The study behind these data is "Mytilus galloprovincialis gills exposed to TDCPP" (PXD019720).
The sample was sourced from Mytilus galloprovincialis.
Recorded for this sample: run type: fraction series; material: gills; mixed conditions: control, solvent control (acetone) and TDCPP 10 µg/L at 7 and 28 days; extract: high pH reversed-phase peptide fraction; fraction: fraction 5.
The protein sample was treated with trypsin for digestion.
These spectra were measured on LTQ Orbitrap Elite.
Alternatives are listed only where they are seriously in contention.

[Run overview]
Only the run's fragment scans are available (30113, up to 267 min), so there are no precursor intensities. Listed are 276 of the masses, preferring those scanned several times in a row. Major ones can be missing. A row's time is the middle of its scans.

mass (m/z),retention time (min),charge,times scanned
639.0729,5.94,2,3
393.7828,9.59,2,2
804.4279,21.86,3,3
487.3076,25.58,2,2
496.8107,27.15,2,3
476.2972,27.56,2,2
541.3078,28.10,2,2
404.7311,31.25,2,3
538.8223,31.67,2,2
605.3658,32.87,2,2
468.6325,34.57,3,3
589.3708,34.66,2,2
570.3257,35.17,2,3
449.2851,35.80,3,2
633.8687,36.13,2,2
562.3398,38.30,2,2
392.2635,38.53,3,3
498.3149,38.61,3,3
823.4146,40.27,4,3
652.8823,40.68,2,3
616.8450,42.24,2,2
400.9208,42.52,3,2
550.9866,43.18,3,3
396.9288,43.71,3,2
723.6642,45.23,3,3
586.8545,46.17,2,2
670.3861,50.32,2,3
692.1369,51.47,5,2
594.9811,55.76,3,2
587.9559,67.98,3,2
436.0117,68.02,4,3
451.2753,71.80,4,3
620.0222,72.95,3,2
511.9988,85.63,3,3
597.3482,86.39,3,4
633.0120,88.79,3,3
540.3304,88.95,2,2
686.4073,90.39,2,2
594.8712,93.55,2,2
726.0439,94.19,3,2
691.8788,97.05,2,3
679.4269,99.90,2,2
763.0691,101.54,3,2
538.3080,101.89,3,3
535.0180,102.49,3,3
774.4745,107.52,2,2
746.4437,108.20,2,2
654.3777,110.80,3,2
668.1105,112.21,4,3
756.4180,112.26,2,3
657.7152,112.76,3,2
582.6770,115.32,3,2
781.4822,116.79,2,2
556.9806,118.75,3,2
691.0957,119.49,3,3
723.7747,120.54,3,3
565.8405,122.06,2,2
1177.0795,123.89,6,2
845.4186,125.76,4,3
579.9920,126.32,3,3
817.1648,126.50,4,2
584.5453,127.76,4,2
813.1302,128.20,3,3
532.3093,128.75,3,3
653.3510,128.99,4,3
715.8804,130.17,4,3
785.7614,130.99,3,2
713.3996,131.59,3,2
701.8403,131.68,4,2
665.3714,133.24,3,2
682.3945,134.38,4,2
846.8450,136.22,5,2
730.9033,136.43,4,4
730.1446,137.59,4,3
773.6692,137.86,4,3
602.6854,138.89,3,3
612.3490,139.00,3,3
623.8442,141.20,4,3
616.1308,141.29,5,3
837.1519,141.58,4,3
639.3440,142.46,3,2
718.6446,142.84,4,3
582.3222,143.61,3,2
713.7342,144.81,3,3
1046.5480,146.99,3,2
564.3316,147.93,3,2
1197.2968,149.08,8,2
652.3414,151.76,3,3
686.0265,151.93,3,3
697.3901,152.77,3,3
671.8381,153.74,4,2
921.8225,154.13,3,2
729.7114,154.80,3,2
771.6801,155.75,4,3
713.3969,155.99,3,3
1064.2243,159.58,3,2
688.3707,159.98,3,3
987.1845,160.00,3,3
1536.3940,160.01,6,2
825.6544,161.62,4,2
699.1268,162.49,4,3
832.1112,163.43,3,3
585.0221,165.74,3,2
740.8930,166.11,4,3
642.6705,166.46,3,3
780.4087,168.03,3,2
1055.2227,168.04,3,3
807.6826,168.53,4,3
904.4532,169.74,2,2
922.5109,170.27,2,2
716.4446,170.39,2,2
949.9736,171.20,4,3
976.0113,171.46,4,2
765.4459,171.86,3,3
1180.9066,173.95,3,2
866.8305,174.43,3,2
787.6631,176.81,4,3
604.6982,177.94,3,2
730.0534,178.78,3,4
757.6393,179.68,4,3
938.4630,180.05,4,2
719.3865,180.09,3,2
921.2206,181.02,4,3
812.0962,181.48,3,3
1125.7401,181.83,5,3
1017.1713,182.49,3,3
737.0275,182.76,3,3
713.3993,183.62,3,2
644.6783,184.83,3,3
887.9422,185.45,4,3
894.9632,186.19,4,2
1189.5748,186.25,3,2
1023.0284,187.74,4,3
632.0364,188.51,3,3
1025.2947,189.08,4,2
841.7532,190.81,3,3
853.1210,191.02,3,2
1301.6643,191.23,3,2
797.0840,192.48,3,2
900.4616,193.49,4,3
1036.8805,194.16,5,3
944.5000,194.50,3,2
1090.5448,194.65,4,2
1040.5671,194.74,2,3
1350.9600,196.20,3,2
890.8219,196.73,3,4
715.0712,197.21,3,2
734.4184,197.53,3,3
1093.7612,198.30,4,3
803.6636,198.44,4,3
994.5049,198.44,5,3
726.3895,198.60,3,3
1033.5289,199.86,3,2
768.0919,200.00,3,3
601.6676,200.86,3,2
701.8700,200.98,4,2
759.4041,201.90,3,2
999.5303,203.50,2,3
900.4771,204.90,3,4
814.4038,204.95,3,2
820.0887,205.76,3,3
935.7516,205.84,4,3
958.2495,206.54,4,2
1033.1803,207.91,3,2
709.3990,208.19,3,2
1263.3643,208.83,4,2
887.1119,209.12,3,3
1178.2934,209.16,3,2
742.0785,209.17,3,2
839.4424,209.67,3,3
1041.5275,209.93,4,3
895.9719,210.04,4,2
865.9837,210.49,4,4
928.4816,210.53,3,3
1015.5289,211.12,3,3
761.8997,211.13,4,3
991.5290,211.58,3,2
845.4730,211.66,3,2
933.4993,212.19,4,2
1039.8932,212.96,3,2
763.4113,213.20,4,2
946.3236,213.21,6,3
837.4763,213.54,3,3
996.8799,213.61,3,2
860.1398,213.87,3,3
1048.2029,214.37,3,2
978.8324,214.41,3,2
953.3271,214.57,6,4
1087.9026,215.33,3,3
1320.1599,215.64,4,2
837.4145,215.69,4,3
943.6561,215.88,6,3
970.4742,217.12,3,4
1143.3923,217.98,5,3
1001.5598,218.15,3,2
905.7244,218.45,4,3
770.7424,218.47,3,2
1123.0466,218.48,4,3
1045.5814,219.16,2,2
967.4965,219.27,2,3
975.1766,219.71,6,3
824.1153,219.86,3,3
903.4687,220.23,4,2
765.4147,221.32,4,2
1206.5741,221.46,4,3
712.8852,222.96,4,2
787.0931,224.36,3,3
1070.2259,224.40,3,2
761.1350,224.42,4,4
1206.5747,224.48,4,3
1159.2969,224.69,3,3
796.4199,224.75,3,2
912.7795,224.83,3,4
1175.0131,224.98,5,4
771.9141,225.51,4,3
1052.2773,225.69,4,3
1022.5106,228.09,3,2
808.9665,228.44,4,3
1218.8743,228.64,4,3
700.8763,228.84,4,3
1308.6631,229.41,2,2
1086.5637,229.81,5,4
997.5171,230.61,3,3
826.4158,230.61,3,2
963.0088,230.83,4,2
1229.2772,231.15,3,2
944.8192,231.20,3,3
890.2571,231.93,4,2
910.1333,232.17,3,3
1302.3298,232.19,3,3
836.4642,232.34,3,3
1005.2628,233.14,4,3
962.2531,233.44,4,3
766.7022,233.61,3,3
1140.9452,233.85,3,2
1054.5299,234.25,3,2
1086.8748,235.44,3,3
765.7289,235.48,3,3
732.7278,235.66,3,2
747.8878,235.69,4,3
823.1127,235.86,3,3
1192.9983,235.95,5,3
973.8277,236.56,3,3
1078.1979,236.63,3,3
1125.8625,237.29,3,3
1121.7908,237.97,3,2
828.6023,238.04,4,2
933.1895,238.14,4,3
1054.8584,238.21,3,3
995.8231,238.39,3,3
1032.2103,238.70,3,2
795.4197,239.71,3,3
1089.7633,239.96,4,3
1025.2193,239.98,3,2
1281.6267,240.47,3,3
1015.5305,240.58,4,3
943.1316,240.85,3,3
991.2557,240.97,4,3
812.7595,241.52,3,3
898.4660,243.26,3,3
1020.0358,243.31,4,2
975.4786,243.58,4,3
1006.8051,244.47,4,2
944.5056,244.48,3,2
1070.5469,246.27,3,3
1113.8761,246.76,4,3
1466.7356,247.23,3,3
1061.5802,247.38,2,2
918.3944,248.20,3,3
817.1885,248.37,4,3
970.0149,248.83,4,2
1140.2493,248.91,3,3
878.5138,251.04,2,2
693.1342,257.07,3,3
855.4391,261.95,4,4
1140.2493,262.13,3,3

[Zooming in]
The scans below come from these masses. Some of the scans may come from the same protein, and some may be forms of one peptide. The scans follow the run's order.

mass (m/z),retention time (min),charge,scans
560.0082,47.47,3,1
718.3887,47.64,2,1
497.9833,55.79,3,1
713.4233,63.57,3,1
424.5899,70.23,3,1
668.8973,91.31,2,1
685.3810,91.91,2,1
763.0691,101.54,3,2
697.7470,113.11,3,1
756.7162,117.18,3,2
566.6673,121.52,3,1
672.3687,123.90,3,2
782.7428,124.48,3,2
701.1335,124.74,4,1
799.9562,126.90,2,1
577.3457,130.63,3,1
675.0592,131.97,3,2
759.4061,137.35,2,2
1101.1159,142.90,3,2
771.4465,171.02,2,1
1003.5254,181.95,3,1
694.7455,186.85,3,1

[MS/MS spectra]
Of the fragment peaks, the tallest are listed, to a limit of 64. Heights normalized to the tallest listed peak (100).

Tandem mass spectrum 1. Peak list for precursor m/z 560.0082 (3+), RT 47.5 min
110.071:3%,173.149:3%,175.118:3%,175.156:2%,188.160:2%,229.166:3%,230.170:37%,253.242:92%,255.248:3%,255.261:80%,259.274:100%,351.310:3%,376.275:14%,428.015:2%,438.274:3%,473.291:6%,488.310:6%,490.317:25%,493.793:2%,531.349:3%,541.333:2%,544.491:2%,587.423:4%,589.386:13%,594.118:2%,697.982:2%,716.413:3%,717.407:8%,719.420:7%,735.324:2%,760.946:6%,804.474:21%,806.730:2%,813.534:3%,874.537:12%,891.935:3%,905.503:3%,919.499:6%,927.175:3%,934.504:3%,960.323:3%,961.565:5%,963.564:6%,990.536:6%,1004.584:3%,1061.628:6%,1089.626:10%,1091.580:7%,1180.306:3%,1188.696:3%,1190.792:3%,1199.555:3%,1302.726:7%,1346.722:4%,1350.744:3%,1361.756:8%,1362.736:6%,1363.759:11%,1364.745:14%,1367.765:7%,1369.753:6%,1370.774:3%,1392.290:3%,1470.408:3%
Candidate: (tmt)-K(tmt)TADSQVNK(tmt), 99%
Protein: Mitochondria-eating protein C-terminal domain-containing protein (MGAL_10B048980, A0A8B6BW48)
Peak assignments: y1 = 376.275; y2 = 490.317; y3 = 589.386; y5 = 804.474; y6 = 919.499; y7 = 990.536; y8 = 1091.580; b1 = 587.423; b4 = 874.537; b5 = 961.565; b6 = 1089.626; b7 = 1188.696; b8 = 1302.726; y2-NH3 = 473.291; a6 = 1061.628; tag ion = 230.170

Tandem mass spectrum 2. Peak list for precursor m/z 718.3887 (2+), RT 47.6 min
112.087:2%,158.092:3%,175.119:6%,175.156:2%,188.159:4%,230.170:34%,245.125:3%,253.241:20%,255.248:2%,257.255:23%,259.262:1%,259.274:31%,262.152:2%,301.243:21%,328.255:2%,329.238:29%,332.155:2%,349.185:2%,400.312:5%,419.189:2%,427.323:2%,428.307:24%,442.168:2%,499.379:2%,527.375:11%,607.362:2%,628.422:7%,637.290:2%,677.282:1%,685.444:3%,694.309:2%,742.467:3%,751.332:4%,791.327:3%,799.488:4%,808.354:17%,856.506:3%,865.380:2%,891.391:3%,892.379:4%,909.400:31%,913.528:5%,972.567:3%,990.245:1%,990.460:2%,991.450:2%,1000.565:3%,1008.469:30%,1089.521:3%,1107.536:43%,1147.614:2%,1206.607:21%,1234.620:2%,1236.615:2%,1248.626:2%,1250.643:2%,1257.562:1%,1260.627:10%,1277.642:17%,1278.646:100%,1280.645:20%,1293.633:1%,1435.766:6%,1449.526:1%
Candidate: (tmt)-VVVTGGGGGSSSSR, 99%
Protein: Uncharacterized protein (MGAL_10B054671, A0A8B6E647)
Peak assignments: y1 = 175.119; y2 = 262.152; y3 = 349.185; y7 = 637.290; y8 = 694.309; y9 = 751.332; y10 = 808.354; y11 = 909.400; y12 = 1008.469; y13 = 1107.536; b1 = 329.238; b2 = 428.307; b3 = 527.375; b4 = 628.422; b5 = 685.444; b6 = 742.467; b7 = 799.488; b8 = 856.506; b9 = 913.528; b10 = 1000.565; y1-NH3 = 158.092; y2-NH3 = 245.125; y3-NH3 = 332.155; y4-NH3 = 419.189; y8-NH3 = 677.282; y10-NH3 = 791.327; y11-H2O = 891.391; y11-NH3 = 892.379; y12-H2O = 990.460; y12-NH3 = 991.450; y13-H2O = 1089.521; a1 = 301.243; a2 = 400.312; a3 = 499.379; a10 = 972.567; precursor = 1435.766; immonium R-NH3 = 112.087; tag ion = 230.170

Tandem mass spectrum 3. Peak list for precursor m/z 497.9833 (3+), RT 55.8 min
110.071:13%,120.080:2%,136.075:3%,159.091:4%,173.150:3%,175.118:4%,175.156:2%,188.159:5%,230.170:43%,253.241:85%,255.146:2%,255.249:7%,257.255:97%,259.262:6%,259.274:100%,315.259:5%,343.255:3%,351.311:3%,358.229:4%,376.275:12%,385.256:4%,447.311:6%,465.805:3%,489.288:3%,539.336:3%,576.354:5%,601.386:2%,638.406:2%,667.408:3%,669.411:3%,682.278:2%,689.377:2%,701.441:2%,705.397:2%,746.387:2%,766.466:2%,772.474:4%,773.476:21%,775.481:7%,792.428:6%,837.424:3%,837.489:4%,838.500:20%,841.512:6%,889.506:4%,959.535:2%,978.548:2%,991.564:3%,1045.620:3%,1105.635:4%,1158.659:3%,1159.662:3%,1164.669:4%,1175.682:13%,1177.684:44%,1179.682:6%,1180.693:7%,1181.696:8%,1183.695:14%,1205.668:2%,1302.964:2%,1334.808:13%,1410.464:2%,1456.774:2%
Candidate: (tmt)-IK(tmt)SEEAK(tmt), 90%
Protein: 40S ribosomal protein S4 (MGAL_10B081526, A0A8B6FLH7)
Peak assignments: y1 = 376.275; y2 = 447.311; y3 = 576.354; y4 = 705.397; y5 = 792.428; b1 = 343.255; b5 = 1045.620; a1 = 315.259; tag ion = 230.170

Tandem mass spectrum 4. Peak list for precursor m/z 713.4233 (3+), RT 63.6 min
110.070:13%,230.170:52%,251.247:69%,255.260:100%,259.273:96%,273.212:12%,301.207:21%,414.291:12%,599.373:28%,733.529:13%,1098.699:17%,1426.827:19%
Candidate: (tmt)-ALGQNPTEHEVK(tmt)K(tmt), 90%
Protein: Sulfhydryl light chain (MGAL_10B060016, A0A8B6FY03)
Peak assignments: y2 = 733.529; y5 = 1098.699; b1 = 301.207; b2 = 414.291; b4 = 599.373; a1 = 273.212; immonium H = 110.070; tag ion = 230.170

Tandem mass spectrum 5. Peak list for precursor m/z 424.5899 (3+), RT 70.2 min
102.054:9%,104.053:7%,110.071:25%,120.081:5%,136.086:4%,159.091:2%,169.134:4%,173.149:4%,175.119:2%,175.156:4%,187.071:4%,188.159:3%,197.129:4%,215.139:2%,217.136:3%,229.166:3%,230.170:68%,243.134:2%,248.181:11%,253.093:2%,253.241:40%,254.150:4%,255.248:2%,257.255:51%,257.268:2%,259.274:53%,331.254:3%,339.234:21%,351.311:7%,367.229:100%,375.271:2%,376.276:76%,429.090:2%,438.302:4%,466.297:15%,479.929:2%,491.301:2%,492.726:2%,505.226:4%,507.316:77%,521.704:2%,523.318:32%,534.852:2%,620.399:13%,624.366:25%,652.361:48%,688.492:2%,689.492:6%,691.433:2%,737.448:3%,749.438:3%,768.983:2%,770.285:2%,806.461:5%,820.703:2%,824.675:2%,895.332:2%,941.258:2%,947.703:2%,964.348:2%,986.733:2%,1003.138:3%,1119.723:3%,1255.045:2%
Candidate: (tmt)-HVGELMK(tmt), 99%
Protein: Eukaryotic translation initiation factor 2 subunit 1 (MGAL_10B055447, A0A8B6DKW8)
Peak assignments: y1 = 376.276; y2 = 507.316; y3 = 620.399; y4 = 749.438; y5 = 806.461; b1 = 367.229; b2 = 466.297; b3 = 523.318; b4 = 652.361; a1 = 339.234; a2 = 438.302; a4 = 624.366; int(GE) = 187.071; int(EL-CO) = 215.139; int(EL) = 243.134; immonium E = 102.054; immonium M = 104.053; immonium H = 110.071; tag ion = 230.170

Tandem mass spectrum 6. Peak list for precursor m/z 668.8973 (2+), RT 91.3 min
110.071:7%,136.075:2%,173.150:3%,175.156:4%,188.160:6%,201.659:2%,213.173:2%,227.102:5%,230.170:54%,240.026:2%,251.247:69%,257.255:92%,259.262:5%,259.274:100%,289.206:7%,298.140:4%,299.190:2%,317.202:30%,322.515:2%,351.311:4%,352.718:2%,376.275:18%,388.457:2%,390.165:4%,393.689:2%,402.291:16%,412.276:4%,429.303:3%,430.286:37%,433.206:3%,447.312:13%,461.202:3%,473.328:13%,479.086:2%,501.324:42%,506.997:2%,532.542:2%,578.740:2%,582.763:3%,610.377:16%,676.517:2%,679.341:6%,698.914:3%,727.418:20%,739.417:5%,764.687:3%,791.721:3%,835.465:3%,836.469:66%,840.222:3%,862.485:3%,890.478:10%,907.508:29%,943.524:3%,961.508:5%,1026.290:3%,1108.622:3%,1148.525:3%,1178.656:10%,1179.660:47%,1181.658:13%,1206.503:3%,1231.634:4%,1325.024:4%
Candidate: (tmt)-SLAPEYAK(tmt), 99%
Protein: Protein disulfide-isomerase (MGAL_10B042352, A0A8B6BL85)
Peak assignments: y1 = 376.275; y2 = 447.312; y3 = 610.377; y4 = 739.417; y5 = 836.469; y6 = 907.508; b1 = 317.202; b2 = 430.286; b3 = 501.324; b5 = 727.418; b6 = 890.478; y2-H2O = 429.303; b2-H2O = 412.276; a1 = 289.206; a2 = 402.291; a3 = 473.328; a6 = 862.485; int(APE) = 298.140; int(PEY) = 390.165; int(APEY) = 461.202; immonium Y = 136.075; tag ion = 230.170

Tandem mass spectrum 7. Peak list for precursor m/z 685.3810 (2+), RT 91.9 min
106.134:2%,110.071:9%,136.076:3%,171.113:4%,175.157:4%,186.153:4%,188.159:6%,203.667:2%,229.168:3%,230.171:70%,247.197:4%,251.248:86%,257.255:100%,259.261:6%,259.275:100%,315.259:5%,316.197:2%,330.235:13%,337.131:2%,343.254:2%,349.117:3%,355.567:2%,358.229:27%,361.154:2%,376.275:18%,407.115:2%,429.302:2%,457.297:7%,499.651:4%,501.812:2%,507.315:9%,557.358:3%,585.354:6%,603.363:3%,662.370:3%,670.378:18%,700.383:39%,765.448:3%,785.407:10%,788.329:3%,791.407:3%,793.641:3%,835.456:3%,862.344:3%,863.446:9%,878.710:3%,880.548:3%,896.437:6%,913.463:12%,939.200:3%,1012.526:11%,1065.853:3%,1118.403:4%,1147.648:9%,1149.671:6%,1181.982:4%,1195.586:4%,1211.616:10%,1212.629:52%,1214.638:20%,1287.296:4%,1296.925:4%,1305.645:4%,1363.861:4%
Candidate: (tmt)-QVQDYMK(tmt), 99%
Protein: Protein disulfide-isomerase (MGAL_10B042352, A0A8B6BL85)
Peak assignments: y1 = 376.275; y2 = 507.315; y3 = 670.378; y4 = 785.407; y5 = 913.463; y6 = 1012.526; b1 = 358.229; b2 = 457.297; b3 = 585.354; b4 = 700.383; b5 = 863.446; y5-NH3 = 896.437; a1 = 330.235; a2 = 429.302; a3 = 557.358; immonium Y = 136.076; tag ion = 230.171

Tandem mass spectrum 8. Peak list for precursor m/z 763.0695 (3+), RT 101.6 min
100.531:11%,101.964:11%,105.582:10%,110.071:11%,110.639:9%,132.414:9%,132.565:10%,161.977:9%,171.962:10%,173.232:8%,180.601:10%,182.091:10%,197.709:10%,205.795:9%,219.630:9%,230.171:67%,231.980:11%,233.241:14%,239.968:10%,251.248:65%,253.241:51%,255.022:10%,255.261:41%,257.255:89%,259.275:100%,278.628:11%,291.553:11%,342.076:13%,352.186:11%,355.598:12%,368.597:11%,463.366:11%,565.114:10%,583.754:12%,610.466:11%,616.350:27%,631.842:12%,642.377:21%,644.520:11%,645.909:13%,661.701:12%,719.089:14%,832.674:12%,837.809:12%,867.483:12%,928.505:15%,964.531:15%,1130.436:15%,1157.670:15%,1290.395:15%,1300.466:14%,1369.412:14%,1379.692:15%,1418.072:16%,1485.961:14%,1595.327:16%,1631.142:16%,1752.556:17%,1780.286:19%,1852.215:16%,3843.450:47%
Candidate: (tmt)-INANPQPAQC(cam)TEC(cam)VVK(tmt), 60%
Protein: Uncharacterized protein (MGAL_10B054671, A0A8B6E647), if the peptide is right
Peak assignments: b4 = 642.377; b6 = 867.483; b7 = 964.531; tag ion = 230.171

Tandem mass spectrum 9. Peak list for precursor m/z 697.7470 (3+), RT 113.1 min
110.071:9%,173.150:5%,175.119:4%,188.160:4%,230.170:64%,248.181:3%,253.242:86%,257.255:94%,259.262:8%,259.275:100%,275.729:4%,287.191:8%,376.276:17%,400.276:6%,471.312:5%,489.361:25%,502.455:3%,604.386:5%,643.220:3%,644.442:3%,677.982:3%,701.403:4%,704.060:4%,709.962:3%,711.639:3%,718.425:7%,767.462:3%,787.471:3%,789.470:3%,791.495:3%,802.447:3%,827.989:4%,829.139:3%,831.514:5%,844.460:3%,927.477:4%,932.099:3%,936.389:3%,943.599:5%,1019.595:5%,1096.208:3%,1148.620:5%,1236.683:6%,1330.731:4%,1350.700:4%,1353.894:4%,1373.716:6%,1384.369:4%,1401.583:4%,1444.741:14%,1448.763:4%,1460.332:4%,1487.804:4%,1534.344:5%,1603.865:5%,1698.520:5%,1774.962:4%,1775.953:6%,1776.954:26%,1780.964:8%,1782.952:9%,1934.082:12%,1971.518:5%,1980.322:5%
Candidate: (tmt)-GLAK(tmt)DESTLNDLK(tmt), 99%
Protein: Ubiquitin-like domain-containing protein (MGAL_10B082077, A0A8B6D7V7)
Peak assignments: y1 = 376.276; y2 = 489.361; y3 = 604.386; y4 = 718.425; y5 = 831.514; y7 = 1019.595; b1 = 287.191; b2 = 400.276; b3 = 471.312; b5 = 943.599; y4-NH3 = 701.403; y10-NH3(2+) = 802.447; tag ion = 230.170

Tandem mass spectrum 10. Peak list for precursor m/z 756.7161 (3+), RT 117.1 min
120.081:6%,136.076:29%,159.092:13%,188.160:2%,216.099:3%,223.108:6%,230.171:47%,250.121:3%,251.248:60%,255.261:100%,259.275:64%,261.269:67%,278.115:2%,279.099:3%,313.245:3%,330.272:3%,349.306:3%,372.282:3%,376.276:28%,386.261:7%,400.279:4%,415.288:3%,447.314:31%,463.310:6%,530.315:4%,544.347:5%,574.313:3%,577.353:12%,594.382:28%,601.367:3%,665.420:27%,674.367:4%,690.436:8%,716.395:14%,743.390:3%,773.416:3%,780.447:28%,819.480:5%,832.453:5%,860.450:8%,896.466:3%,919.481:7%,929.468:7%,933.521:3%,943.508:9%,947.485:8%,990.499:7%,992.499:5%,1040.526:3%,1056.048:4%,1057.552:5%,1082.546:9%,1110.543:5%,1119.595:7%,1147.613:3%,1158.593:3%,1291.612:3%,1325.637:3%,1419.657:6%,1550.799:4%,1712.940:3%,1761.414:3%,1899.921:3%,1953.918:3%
Candidate: WK(tmt)GDGSSYTNYDAFAK(tmt), 99%
Protein: Uncharacterized protein (MGAL_10B091240, A0A8B6BMA1)
Peak assignments: y1 = 376.276; y2 = 447.314; y3 = 594.382; y4 = 665.420; y5 = 780.447; y6 = 943.508; y7 = 1057.552; y8 = 1158.593; b2 = 544.347; b3 = 601.367; b4 = 716.395; b5 = 773.416; b6 = 860.450; b7 = 947.485; b8 = 1110.543; b10 = 1325.637; y3-NH3 = 577.353; y7-NH3 = 1040.526; b7-H2O = 929.468; a6 = 832.453; a7 = 919.481; a8 = 1082.546; int(K(tmt)GD) = 530.315; immonium F = 120.081; immonium Y = 136.076; immonium W = 159.092; tag ion = 230.171

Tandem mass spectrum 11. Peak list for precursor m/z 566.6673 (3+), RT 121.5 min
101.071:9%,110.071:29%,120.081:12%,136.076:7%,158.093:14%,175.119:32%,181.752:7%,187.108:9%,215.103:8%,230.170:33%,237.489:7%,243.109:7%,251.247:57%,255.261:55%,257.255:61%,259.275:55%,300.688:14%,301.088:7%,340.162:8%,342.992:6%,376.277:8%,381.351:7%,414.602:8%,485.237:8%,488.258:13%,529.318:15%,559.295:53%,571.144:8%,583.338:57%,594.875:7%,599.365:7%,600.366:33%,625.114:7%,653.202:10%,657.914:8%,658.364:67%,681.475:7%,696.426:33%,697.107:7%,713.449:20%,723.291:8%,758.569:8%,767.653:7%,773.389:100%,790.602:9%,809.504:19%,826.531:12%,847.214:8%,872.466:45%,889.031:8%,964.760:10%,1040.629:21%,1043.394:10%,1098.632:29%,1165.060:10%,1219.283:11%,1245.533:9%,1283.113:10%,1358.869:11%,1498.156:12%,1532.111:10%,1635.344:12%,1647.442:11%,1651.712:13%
Candidate: (tmt)-RVDILVDVANQAR, 99%
Protein: Protein disulfide-isomerase (MGAL_10B042352, A0A8B6BL85)
Peak assignments: y1 = 175.119; y4 = 488.258; y5 = 559.295; y6 = 658.364; y7 = 773.389; y8 = 872.466; y10 = 1098.632; b3 = 600.366; b3(2+) = 300.688; b4 = 713.449; b5 = 826.531; b7 = 1040.629; y1-NH3 = 158.093; b3-NH3 = 583.338; b4-NH3 = 696.426; b5-NH3 = 809.504; int(VD-CO) = 187.108; int(VD) = 215.103; int(NQ) = 243.109; immonium Q = 101.071; tag ion = 230.170

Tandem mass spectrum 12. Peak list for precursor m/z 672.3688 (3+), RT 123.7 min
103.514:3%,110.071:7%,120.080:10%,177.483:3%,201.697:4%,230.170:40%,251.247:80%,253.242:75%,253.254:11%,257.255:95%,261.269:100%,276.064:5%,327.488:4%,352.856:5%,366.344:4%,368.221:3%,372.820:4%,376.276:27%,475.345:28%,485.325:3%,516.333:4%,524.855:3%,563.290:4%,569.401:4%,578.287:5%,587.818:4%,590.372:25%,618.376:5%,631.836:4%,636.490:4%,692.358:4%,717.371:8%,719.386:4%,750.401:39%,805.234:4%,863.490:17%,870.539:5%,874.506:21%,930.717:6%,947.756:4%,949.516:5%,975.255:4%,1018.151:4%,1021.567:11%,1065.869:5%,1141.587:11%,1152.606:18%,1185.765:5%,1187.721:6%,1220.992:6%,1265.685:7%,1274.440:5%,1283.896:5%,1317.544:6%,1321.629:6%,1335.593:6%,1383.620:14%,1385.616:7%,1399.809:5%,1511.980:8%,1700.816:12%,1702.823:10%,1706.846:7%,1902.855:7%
Candidate: (tmt)-K(tmt)DGDFMLC(cam)DVK(tmt), 99%
Protein: Uncharacterized protein (MGAL_10B091240, A0A8B6BMA1)
Peak assignments: y1 = 376.276; y2 = 475.345; y3 = 590.372; y4 = 750.401; y5 = 863.490; y7 = 1141.587; b4 = 874.506; b5 = 1021.567; b6 = 1152.606; b7 = 1265.685; immonium F = 120.080; tag ion = 230.170

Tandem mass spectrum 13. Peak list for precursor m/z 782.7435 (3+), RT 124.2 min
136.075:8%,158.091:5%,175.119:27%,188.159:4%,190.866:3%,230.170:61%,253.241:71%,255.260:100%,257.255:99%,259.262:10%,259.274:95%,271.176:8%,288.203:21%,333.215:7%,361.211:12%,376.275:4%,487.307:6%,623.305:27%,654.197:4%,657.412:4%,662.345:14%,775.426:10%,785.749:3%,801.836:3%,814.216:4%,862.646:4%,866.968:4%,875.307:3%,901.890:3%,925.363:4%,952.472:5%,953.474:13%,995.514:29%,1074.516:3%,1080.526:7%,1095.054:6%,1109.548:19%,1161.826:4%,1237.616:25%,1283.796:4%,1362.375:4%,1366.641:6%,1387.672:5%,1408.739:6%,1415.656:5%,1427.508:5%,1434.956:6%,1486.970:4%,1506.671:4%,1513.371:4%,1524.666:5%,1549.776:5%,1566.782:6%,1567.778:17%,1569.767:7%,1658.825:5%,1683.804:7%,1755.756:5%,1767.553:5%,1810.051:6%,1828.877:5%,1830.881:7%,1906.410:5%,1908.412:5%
Candidate: (tmt)-MFDK(tmt)EQNGYISSAELR, 99%
Protein: Sulfhydryl light chain (MGAL_10B060016, A0A8B6FY03)
Peak assignments: y1 = 175.119; y2 = 288.203; y6 = 662.345; y7 = 775.426; y9 = 995.514; y10 = 1109.548; y11 = 1237.616; b1 = 361.211; b3 = 623.305; b8 = 1408.739; y1-NH3 = 158.091; y2-NH3 = 271.176; a1 = 333.215; immonium Y = 136.075; tag ion = 230.170

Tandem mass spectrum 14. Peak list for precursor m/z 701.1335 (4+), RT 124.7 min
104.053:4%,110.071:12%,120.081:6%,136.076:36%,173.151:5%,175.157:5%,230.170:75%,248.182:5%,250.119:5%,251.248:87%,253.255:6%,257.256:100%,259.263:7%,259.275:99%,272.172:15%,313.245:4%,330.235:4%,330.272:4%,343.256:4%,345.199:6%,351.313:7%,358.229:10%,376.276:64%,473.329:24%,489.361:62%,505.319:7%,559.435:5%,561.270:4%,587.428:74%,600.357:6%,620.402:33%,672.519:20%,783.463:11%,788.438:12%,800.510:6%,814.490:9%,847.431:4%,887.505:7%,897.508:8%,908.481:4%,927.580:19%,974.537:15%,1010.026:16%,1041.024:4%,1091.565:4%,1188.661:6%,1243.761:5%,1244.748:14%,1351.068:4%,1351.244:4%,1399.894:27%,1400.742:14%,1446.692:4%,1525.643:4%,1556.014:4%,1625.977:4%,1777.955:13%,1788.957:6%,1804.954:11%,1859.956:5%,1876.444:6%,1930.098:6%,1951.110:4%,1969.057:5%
Candidate: (tmt)-DSEYK(tmt)GPRDEGIVNYMIK(tmt), 90%
Protein: Protein disulfide-isomerase (MGAL_10B042352, A0A8B6BL85)
Peak assignments: y1 = 376.276; y2 = 489.361; y3 = 620.402; y4 = 783.463; y5 = 897.508; b1 = 345.199; b3 = 561.270; b14(2+) = 1010.026; b15(2+) = 1091.565; immonium M = 104.053; immonium Y = 136.076; tag ion = 230.170

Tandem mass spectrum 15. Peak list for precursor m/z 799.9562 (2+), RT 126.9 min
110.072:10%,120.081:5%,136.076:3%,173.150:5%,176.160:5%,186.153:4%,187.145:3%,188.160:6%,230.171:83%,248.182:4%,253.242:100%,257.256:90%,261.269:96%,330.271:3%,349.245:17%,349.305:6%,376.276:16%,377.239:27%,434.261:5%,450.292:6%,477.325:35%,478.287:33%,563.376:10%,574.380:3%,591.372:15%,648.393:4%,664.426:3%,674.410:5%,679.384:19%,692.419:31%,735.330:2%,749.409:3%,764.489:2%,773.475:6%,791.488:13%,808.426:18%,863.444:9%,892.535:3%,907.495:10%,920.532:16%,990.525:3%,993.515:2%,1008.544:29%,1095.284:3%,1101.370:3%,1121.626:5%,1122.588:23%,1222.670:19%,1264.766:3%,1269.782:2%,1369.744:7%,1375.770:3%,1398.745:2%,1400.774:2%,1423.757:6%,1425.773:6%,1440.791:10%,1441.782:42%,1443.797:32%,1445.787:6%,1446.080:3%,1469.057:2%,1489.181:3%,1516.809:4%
Candidate: (tmt)-FTITVESDTK(tmt), 99%
Protein: Uncharacterized protein (MGAL_10B091240, A0A8B6BMA1)
Peak assignments: y1 = 376.276; y2 = 477.325; y4 = 679.384; y5 = 808.426; y6 = 907.495; y7 = 1008.544; y8 = 1121.626; y9 = 1222.670; b1 = 377.239; b2 = 478.287; b3 = 591.372; b4 = 692.419; b5 = 791.488; b6 = 920.532; b8 = 1122.588; y7-H2O = 990.525; b4-H2O = 674.410; b5-H2O = 773.475; a1 = 349.245; a2 = 450.292; a3 = 563.376; a4 = 664.426; a6 = 892.535; immonium F = 120.081; tag ion = 230.171

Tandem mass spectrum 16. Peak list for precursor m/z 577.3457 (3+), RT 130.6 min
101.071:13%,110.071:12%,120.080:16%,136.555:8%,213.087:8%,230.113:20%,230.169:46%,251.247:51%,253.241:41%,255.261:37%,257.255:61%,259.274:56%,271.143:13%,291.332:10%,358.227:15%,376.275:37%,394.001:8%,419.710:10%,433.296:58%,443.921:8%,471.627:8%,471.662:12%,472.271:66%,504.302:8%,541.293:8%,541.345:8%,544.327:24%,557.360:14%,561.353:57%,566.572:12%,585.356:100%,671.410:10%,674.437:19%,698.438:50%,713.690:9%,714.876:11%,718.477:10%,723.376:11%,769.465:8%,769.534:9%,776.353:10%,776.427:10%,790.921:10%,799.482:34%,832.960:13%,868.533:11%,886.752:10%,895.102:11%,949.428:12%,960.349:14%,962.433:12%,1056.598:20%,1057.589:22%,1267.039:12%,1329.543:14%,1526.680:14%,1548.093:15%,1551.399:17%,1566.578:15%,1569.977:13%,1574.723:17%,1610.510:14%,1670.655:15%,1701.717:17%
Candidate: (tmt)-QNILTQELQGK(tmt), 99%
Protein: Mitochondria-eating protein C-terminal domain-containing protein (MGAL_10B048980, A0A8B6BW48)
Peak assignments: y1 = 376.275; y2 = 433.296; y3 = 561.353; y4 = 674.437; b1 = 358.227; b2 = 472.271; b3 = 585.356; b4 = 698.438; b5 = 799.482; b7 = 1056.598; y3-NH3 = 544.327; a3 = 557.360; immonium Q = 101.071; tag ion = 230.169

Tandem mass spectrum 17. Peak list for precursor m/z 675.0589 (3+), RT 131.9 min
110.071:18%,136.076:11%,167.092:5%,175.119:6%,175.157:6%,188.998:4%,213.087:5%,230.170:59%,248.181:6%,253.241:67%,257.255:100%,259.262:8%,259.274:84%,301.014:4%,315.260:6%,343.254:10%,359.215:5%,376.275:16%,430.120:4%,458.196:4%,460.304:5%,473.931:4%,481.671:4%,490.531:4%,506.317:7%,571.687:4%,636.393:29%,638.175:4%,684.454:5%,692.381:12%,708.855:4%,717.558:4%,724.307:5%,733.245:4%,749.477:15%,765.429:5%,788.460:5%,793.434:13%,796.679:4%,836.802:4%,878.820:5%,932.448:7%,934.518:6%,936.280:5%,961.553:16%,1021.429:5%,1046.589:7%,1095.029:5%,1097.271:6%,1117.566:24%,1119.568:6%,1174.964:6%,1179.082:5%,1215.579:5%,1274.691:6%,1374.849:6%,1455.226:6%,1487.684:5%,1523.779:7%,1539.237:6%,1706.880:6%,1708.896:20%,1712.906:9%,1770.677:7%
Candidate: (tmt)-IYGETLRPDIPYK(tmt), 99%
Protein: Afadin (MGAL_10B022102, A0A8B6GTV6)
Peak assignments: y1 = 376.275; y3 = 636.393; y4 = 749.477; y6 = 961.553; b1 = 343.254; b2 = 506.317; b4 = 692.381; b5 = 793.434; b9 = 1274.691; a1 = 315.260; a5 = 765.429; immonium Y = 136.076; tag ion = 230.170

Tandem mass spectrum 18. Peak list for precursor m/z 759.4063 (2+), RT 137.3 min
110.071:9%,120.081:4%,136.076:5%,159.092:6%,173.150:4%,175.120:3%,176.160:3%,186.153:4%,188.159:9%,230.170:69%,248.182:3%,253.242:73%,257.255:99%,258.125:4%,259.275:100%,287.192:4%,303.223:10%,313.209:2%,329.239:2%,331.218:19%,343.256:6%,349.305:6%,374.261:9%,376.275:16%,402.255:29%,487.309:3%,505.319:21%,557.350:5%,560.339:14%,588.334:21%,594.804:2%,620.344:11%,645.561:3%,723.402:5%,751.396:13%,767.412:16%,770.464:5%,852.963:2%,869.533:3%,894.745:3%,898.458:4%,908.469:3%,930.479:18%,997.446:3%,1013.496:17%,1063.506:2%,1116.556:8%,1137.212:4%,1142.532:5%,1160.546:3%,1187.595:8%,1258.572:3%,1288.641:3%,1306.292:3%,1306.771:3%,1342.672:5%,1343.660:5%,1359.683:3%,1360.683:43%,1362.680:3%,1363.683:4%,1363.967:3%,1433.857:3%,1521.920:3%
Candidate: (tmt)-TAWYFDEK(tmt), 99%
Protein: Eukaryotic translation initiation factor 2 subunit 1 (MGAL_10B055447, A0A8B6DKW8)
Peak assignments: y1 = 376.275; y2 = 505.319; y3 = 620.344; y4 = 767.412; y5 = 930.479; y6 = 1116.556; y7 = 1187.595; b1 = 331.218; b2 = 402.255; b3 = 588.334; b4 = 751.396; b5 = 898.458; b6 = 1013.496; b7 = 1142.532; y2-H2O = 487.309; a1 = 303.223; a2 = 374.261; a3 = 560.339; a4 = 723.402; immonium F = 120.081; immonium Y = 136.076; immonium W = 159.092; tag ion = 230.170

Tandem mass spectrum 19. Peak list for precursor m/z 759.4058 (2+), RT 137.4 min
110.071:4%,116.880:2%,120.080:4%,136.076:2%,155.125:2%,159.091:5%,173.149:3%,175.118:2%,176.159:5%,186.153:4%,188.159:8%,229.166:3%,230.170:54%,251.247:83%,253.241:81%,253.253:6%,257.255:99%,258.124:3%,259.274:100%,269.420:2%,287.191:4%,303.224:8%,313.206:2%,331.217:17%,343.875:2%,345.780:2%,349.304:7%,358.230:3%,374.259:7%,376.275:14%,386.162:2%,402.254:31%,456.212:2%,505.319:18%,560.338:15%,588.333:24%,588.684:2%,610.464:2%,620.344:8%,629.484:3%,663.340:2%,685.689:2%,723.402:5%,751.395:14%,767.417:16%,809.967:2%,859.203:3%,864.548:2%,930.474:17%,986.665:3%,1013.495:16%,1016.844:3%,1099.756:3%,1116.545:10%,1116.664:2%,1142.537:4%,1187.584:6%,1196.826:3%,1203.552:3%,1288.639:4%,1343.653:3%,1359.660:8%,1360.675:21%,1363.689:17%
The same precursor as scan 18 and at about the same time. Shared peaks include that scan's b7, y1, y2, y3, y4, y5, y6 and y7.
Candidate: (tmt)-TAWYFDEK(tmt), 99%
Protein: Eukaryotic translation initiation factor 2 subunit 1 (MGAL_10B055447, A0A8B6DKW8)
Peak assignments: y1 = 376.275; y2 = 505.319; y3 = 620.344; y4 = 767.417; y5 = 930.474; y6 = 1116.545; y7 = 1187.584; b1 = 331.217; b2 = 402.254; b3 = 588.333; b4 = 751.395; b6 = 1013.495; b7 = 1142.537; a1 = 303.224; a2 = 374.259; a3 = 560.338; a4 = 723.402; immonium F = 120.080; immonium Y = 136.076; immonium W = 159.091; tag ion = 230.170

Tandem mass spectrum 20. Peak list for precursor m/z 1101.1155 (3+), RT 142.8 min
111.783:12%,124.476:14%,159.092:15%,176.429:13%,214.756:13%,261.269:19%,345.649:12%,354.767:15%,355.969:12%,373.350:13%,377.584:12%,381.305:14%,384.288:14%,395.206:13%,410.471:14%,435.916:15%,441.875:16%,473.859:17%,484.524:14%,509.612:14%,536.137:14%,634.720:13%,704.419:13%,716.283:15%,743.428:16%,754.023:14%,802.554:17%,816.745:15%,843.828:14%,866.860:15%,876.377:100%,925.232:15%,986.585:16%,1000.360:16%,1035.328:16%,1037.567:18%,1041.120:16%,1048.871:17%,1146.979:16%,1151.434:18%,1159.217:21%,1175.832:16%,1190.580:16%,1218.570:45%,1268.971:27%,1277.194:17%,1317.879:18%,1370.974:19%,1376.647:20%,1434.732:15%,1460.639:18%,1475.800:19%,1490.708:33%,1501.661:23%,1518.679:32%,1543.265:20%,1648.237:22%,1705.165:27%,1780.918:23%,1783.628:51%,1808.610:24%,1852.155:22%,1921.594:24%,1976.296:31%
Candidate: (tmt)-LREDC(cam)WEWNPC(cam)TC(cam)NC(cam)DGSWNC(cam)PR, 60%
Protein: Uncharacterized protein (MGAL_10B054671, A0A8B6E647), if the peptide is right
Peak assignments: y7 = 876.377; y9 = 1151.434; y14 = 1783.628; b4 = 743.428; b7 = 1218.570; b9 = 1518.679; b9-NH3 = 1501.661; b15-H2O(2+) = 1146.979; a7 = 1190.580; a9 = 1490.708; immonium W = 159.092

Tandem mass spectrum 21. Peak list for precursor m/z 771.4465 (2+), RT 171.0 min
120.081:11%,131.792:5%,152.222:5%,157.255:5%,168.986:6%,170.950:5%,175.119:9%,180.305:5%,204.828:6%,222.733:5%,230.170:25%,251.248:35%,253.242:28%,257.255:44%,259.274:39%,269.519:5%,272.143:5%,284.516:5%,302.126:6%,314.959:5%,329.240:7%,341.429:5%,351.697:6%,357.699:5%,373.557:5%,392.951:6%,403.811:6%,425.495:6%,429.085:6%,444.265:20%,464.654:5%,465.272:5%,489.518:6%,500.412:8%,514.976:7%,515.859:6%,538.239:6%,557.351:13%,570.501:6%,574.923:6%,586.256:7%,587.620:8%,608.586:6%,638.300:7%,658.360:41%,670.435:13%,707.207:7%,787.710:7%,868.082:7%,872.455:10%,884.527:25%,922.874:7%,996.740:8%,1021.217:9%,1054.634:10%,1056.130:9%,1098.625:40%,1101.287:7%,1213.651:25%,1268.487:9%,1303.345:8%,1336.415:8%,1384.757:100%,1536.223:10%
Compared with scan 11, this peptide measures about 156.10 Da lighter. Shared peaks include scan 11's y1, y6, y8 and y10. Moved by the same mass: scan 11's b3 to 444.265 (b2 here), b4 to 557.351 (b3 here), b5 to 670.435 (b4 here), b7 to 884.527 (b6 here).
Candidate: (tmt)-VDILVDVANQAR, 99%
Protein: Protein disulfide-isomerase (MGAL_10B042352, A0A8B6BL85)
Peak assignments: y1 = 175.119; y6 = 658.360; y8 = 872.455; y10 = 1098.625; y11 = 1213.651; b1 = 329.240; b2 = 444.265; b3 = 557.351; b4 = 670.435; b6 = 884.527; b8 = 1054.634; tag ion = 230.170

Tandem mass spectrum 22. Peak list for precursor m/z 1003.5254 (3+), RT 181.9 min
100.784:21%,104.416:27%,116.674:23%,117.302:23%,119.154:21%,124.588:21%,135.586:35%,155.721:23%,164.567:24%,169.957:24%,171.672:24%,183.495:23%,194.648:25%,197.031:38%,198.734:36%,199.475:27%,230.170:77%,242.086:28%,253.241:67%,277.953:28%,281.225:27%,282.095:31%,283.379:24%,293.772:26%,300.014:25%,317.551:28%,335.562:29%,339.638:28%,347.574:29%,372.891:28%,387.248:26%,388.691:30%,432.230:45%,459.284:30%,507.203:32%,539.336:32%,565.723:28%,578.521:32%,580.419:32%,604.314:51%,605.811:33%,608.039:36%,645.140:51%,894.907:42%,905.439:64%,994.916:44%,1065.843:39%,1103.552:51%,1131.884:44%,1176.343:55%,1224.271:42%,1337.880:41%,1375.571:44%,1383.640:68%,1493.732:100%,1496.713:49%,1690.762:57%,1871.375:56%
Candidate: (tmt)-SDATSVDSYIDLPAREPFYLYK(tmt), 90%
Protein: Apextrin C-terminal domain-containing protein (MGAL_10B021265, A0A8B6GA86)
Peak assignments: y2 = 539.336; b2 = 432.230; b4 = 604.314; b7 = 905.439; b11 = 1383.640; b12 = 1496.713; tag ion = 230.170

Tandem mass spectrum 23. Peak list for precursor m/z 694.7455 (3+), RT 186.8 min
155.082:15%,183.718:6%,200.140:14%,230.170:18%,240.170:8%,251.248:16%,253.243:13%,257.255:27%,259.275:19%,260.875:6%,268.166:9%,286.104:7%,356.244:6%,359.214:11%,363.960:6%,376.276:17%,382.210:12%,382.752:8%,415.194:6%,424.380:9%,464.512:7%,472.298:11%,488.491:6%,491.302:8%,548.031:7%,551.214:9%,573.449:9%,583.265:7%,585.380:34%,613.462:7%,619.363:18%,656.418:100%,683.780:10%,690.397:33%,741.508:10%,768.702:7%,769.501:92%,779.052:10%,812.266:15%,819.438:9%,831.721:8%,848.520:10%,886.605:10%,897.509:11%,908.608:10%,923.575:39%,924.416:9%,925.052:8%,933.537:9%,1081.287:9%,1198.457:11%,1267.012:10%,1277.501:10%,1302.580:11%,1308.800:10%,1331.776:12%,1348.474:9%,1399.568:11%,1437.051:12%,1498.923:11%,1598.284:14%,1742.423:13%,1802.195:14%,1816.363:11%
Candidate: (tmt)-ELLALPGINLEAQDK(tmt), 99%
Protein: Ion transport domain-containing protein (MGAL_10B009015, A0A8B6GIP7)
Peak assignments: y1 = 376.276; y2 = 491.302; y3 = 619.363; y4 = 690.397; y5 = 819.438; b1 = 359.214; b2 = 472.298; b3 = 585.380; b4 = 656.418; b5 = 769.501; b7 = 923.575; a5 = 741.508; int(PG) = 155.082; int(LPG) = 268.166; int(PGIN) = 382.210; tag ion = 230.170

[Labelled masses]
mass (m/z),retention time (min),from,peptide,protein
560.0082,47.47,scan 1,(tmt)-K(tmt)TADSQVNK(tmt),Mitochondria-eating protein C-terminal domain-containing protein (A0A8B6BW48)
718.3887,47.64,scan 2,(tmt)-VVVTGGGGGSSSSR,Uncharacterized protein (A0A8B6E647)
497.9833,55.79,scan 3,(tmt)-IK(tmt)SEEAK(tmt),40S ribosomal protein S4 (A0A8B6FLH7)
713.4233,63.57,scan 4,(tmt)-ALGQNPTEHEVK(tmt)K(tmt),Sulfhydryl light chain (A0A8B6FY03)
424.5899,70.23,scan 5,(tmt)-HVGELMK(tmt),Eukaryotic translation initiation factor 2 subunit 1 (A0A8B6DKW8)
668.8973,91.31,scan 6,(tmt)-SLAPEYAK(tmt),Protein disulfide-isomerase (A0A8B6BL85)
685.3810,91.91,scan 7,(tmt)-QVQDYMK(tmt),Protein disulfide-isomerase (A0A8B6BL85)
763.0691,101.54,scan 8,(tmt)-INANPQPAQC(cam)TEC(cam)VVK(tmt) (uncertain),"Uncharacterized protein (A0A8B6E647), if the peptide is right"
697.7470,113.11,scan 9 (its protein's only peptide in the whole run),(tmt)-GLAK(tmt)DESTLNDLK(tmt),Ubiquitin-like domain-containing protein (A0A8B6D7V7) (rests on one peptide)
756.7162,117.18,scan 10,WK(tmt)GDGSSYTNYDAFAK(tmt),Uncharacterized protein (A0A8B6BMA1)
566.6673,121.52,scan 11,(tmt)-RVDILVDVANQAR,Protein disulfide-isomerase (A0A8B6BL85)
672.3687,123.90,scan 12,(tmt)-K(tmt)DGDFMLC(cam)DVK(tmt),Uncharacterized protein (A0A8B6BMA1)
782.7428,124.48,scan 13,(tmt)-MFDK(tmt)EQNGYISSAELR,Sulfhydryl light chain (A0A8B6FY03)
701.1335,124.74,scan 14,(tmt)-DSEYK(tmt)GPRDEGIVNYMIK(tmt),Protein disulfide-isomerase (A0A8B6BL85)
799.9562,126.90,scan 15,(tmt)-FTITVESDTK(tmt),Uncharacterized protein (A0A8B6BMA1)
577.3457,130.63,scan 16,(tmt)-QNILTQELQGK(tmt),Mitochondria-eating protein C-terminal domain-containing protein (A0A8B6BW48)
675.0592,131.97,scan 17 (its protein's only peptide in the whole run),(tmt)-IYGETLRPDIPYK(tmt),Afadin (A0A8B6GTV6) (rests on one peptide)
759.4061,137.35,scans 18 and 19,(tmt)-TAWYFDEK(tmt),Eukaryotic translation initiation factor 2 subunit 1 (A0A8B6DKW8)
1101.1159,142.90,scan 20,(tmt)-LREDC(cam)WEWNPC(cam)TC(cam)NC(cam)DGSWNC(cam)PR (uncertain),"Uncharacterized protein (A0A8B6E647), if the peptide is right"
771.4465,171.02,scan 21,(tmt)-VDILVDVANQAR,Protein disulfide-isomerase (A0A8B6BL85)
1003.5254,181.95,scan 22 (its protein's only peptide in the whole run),(tmt)-SDATSVDSYIDLPAREPFYLYK(tmt),Apextrin C-terminal domain-containing protein (A0A8B6GA86) (rests on one peptide)
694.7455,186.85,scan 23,(tmt)-ELLALPGINLEAQDK(tmt),Ion transport domain-containing protein (A0A8B6GIP7)

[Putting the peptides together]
- Scans 1 and 16: 2 peptides of Mitochondria-eating protein C-terminal domain-containing protein (MGAL_10B048980, A0A8B6BW48). These scans cover residues 432-440 and 490-500 of its 583 residues.
- Scans 4 and 13: 2 peptides of Sulfhydryl light chain (MGAL_10B060016, A0A8B6FY03). These scans cover residues 39-51 and 92-107 of its 148 residues.
- Scans 5, 18 and 19: 2 peptides of Eukaryotic translation initiation factor 2 subunit 1 (MGAL_10B055447, A0A8B6DKW8). These scans cover residues 113-119 and 133-140 of its 346 residues.
- Scans 6, 7, 11, 14 and 21: 5 peptides of Protein disulfide-isomerase (MGAL_10B042352, A0A8B6BL85). These scans cover residues 72-79, 239-256, 270-276 and 293-305 of its 617 residues.
- Scans 10, 12 and 15: 3 peptides of Uncharacterized protein (MGAL_10B091240, A0A8B6BMA1). These scans cover residues 8-23, 46-56 and 85-94 of its 140 residues.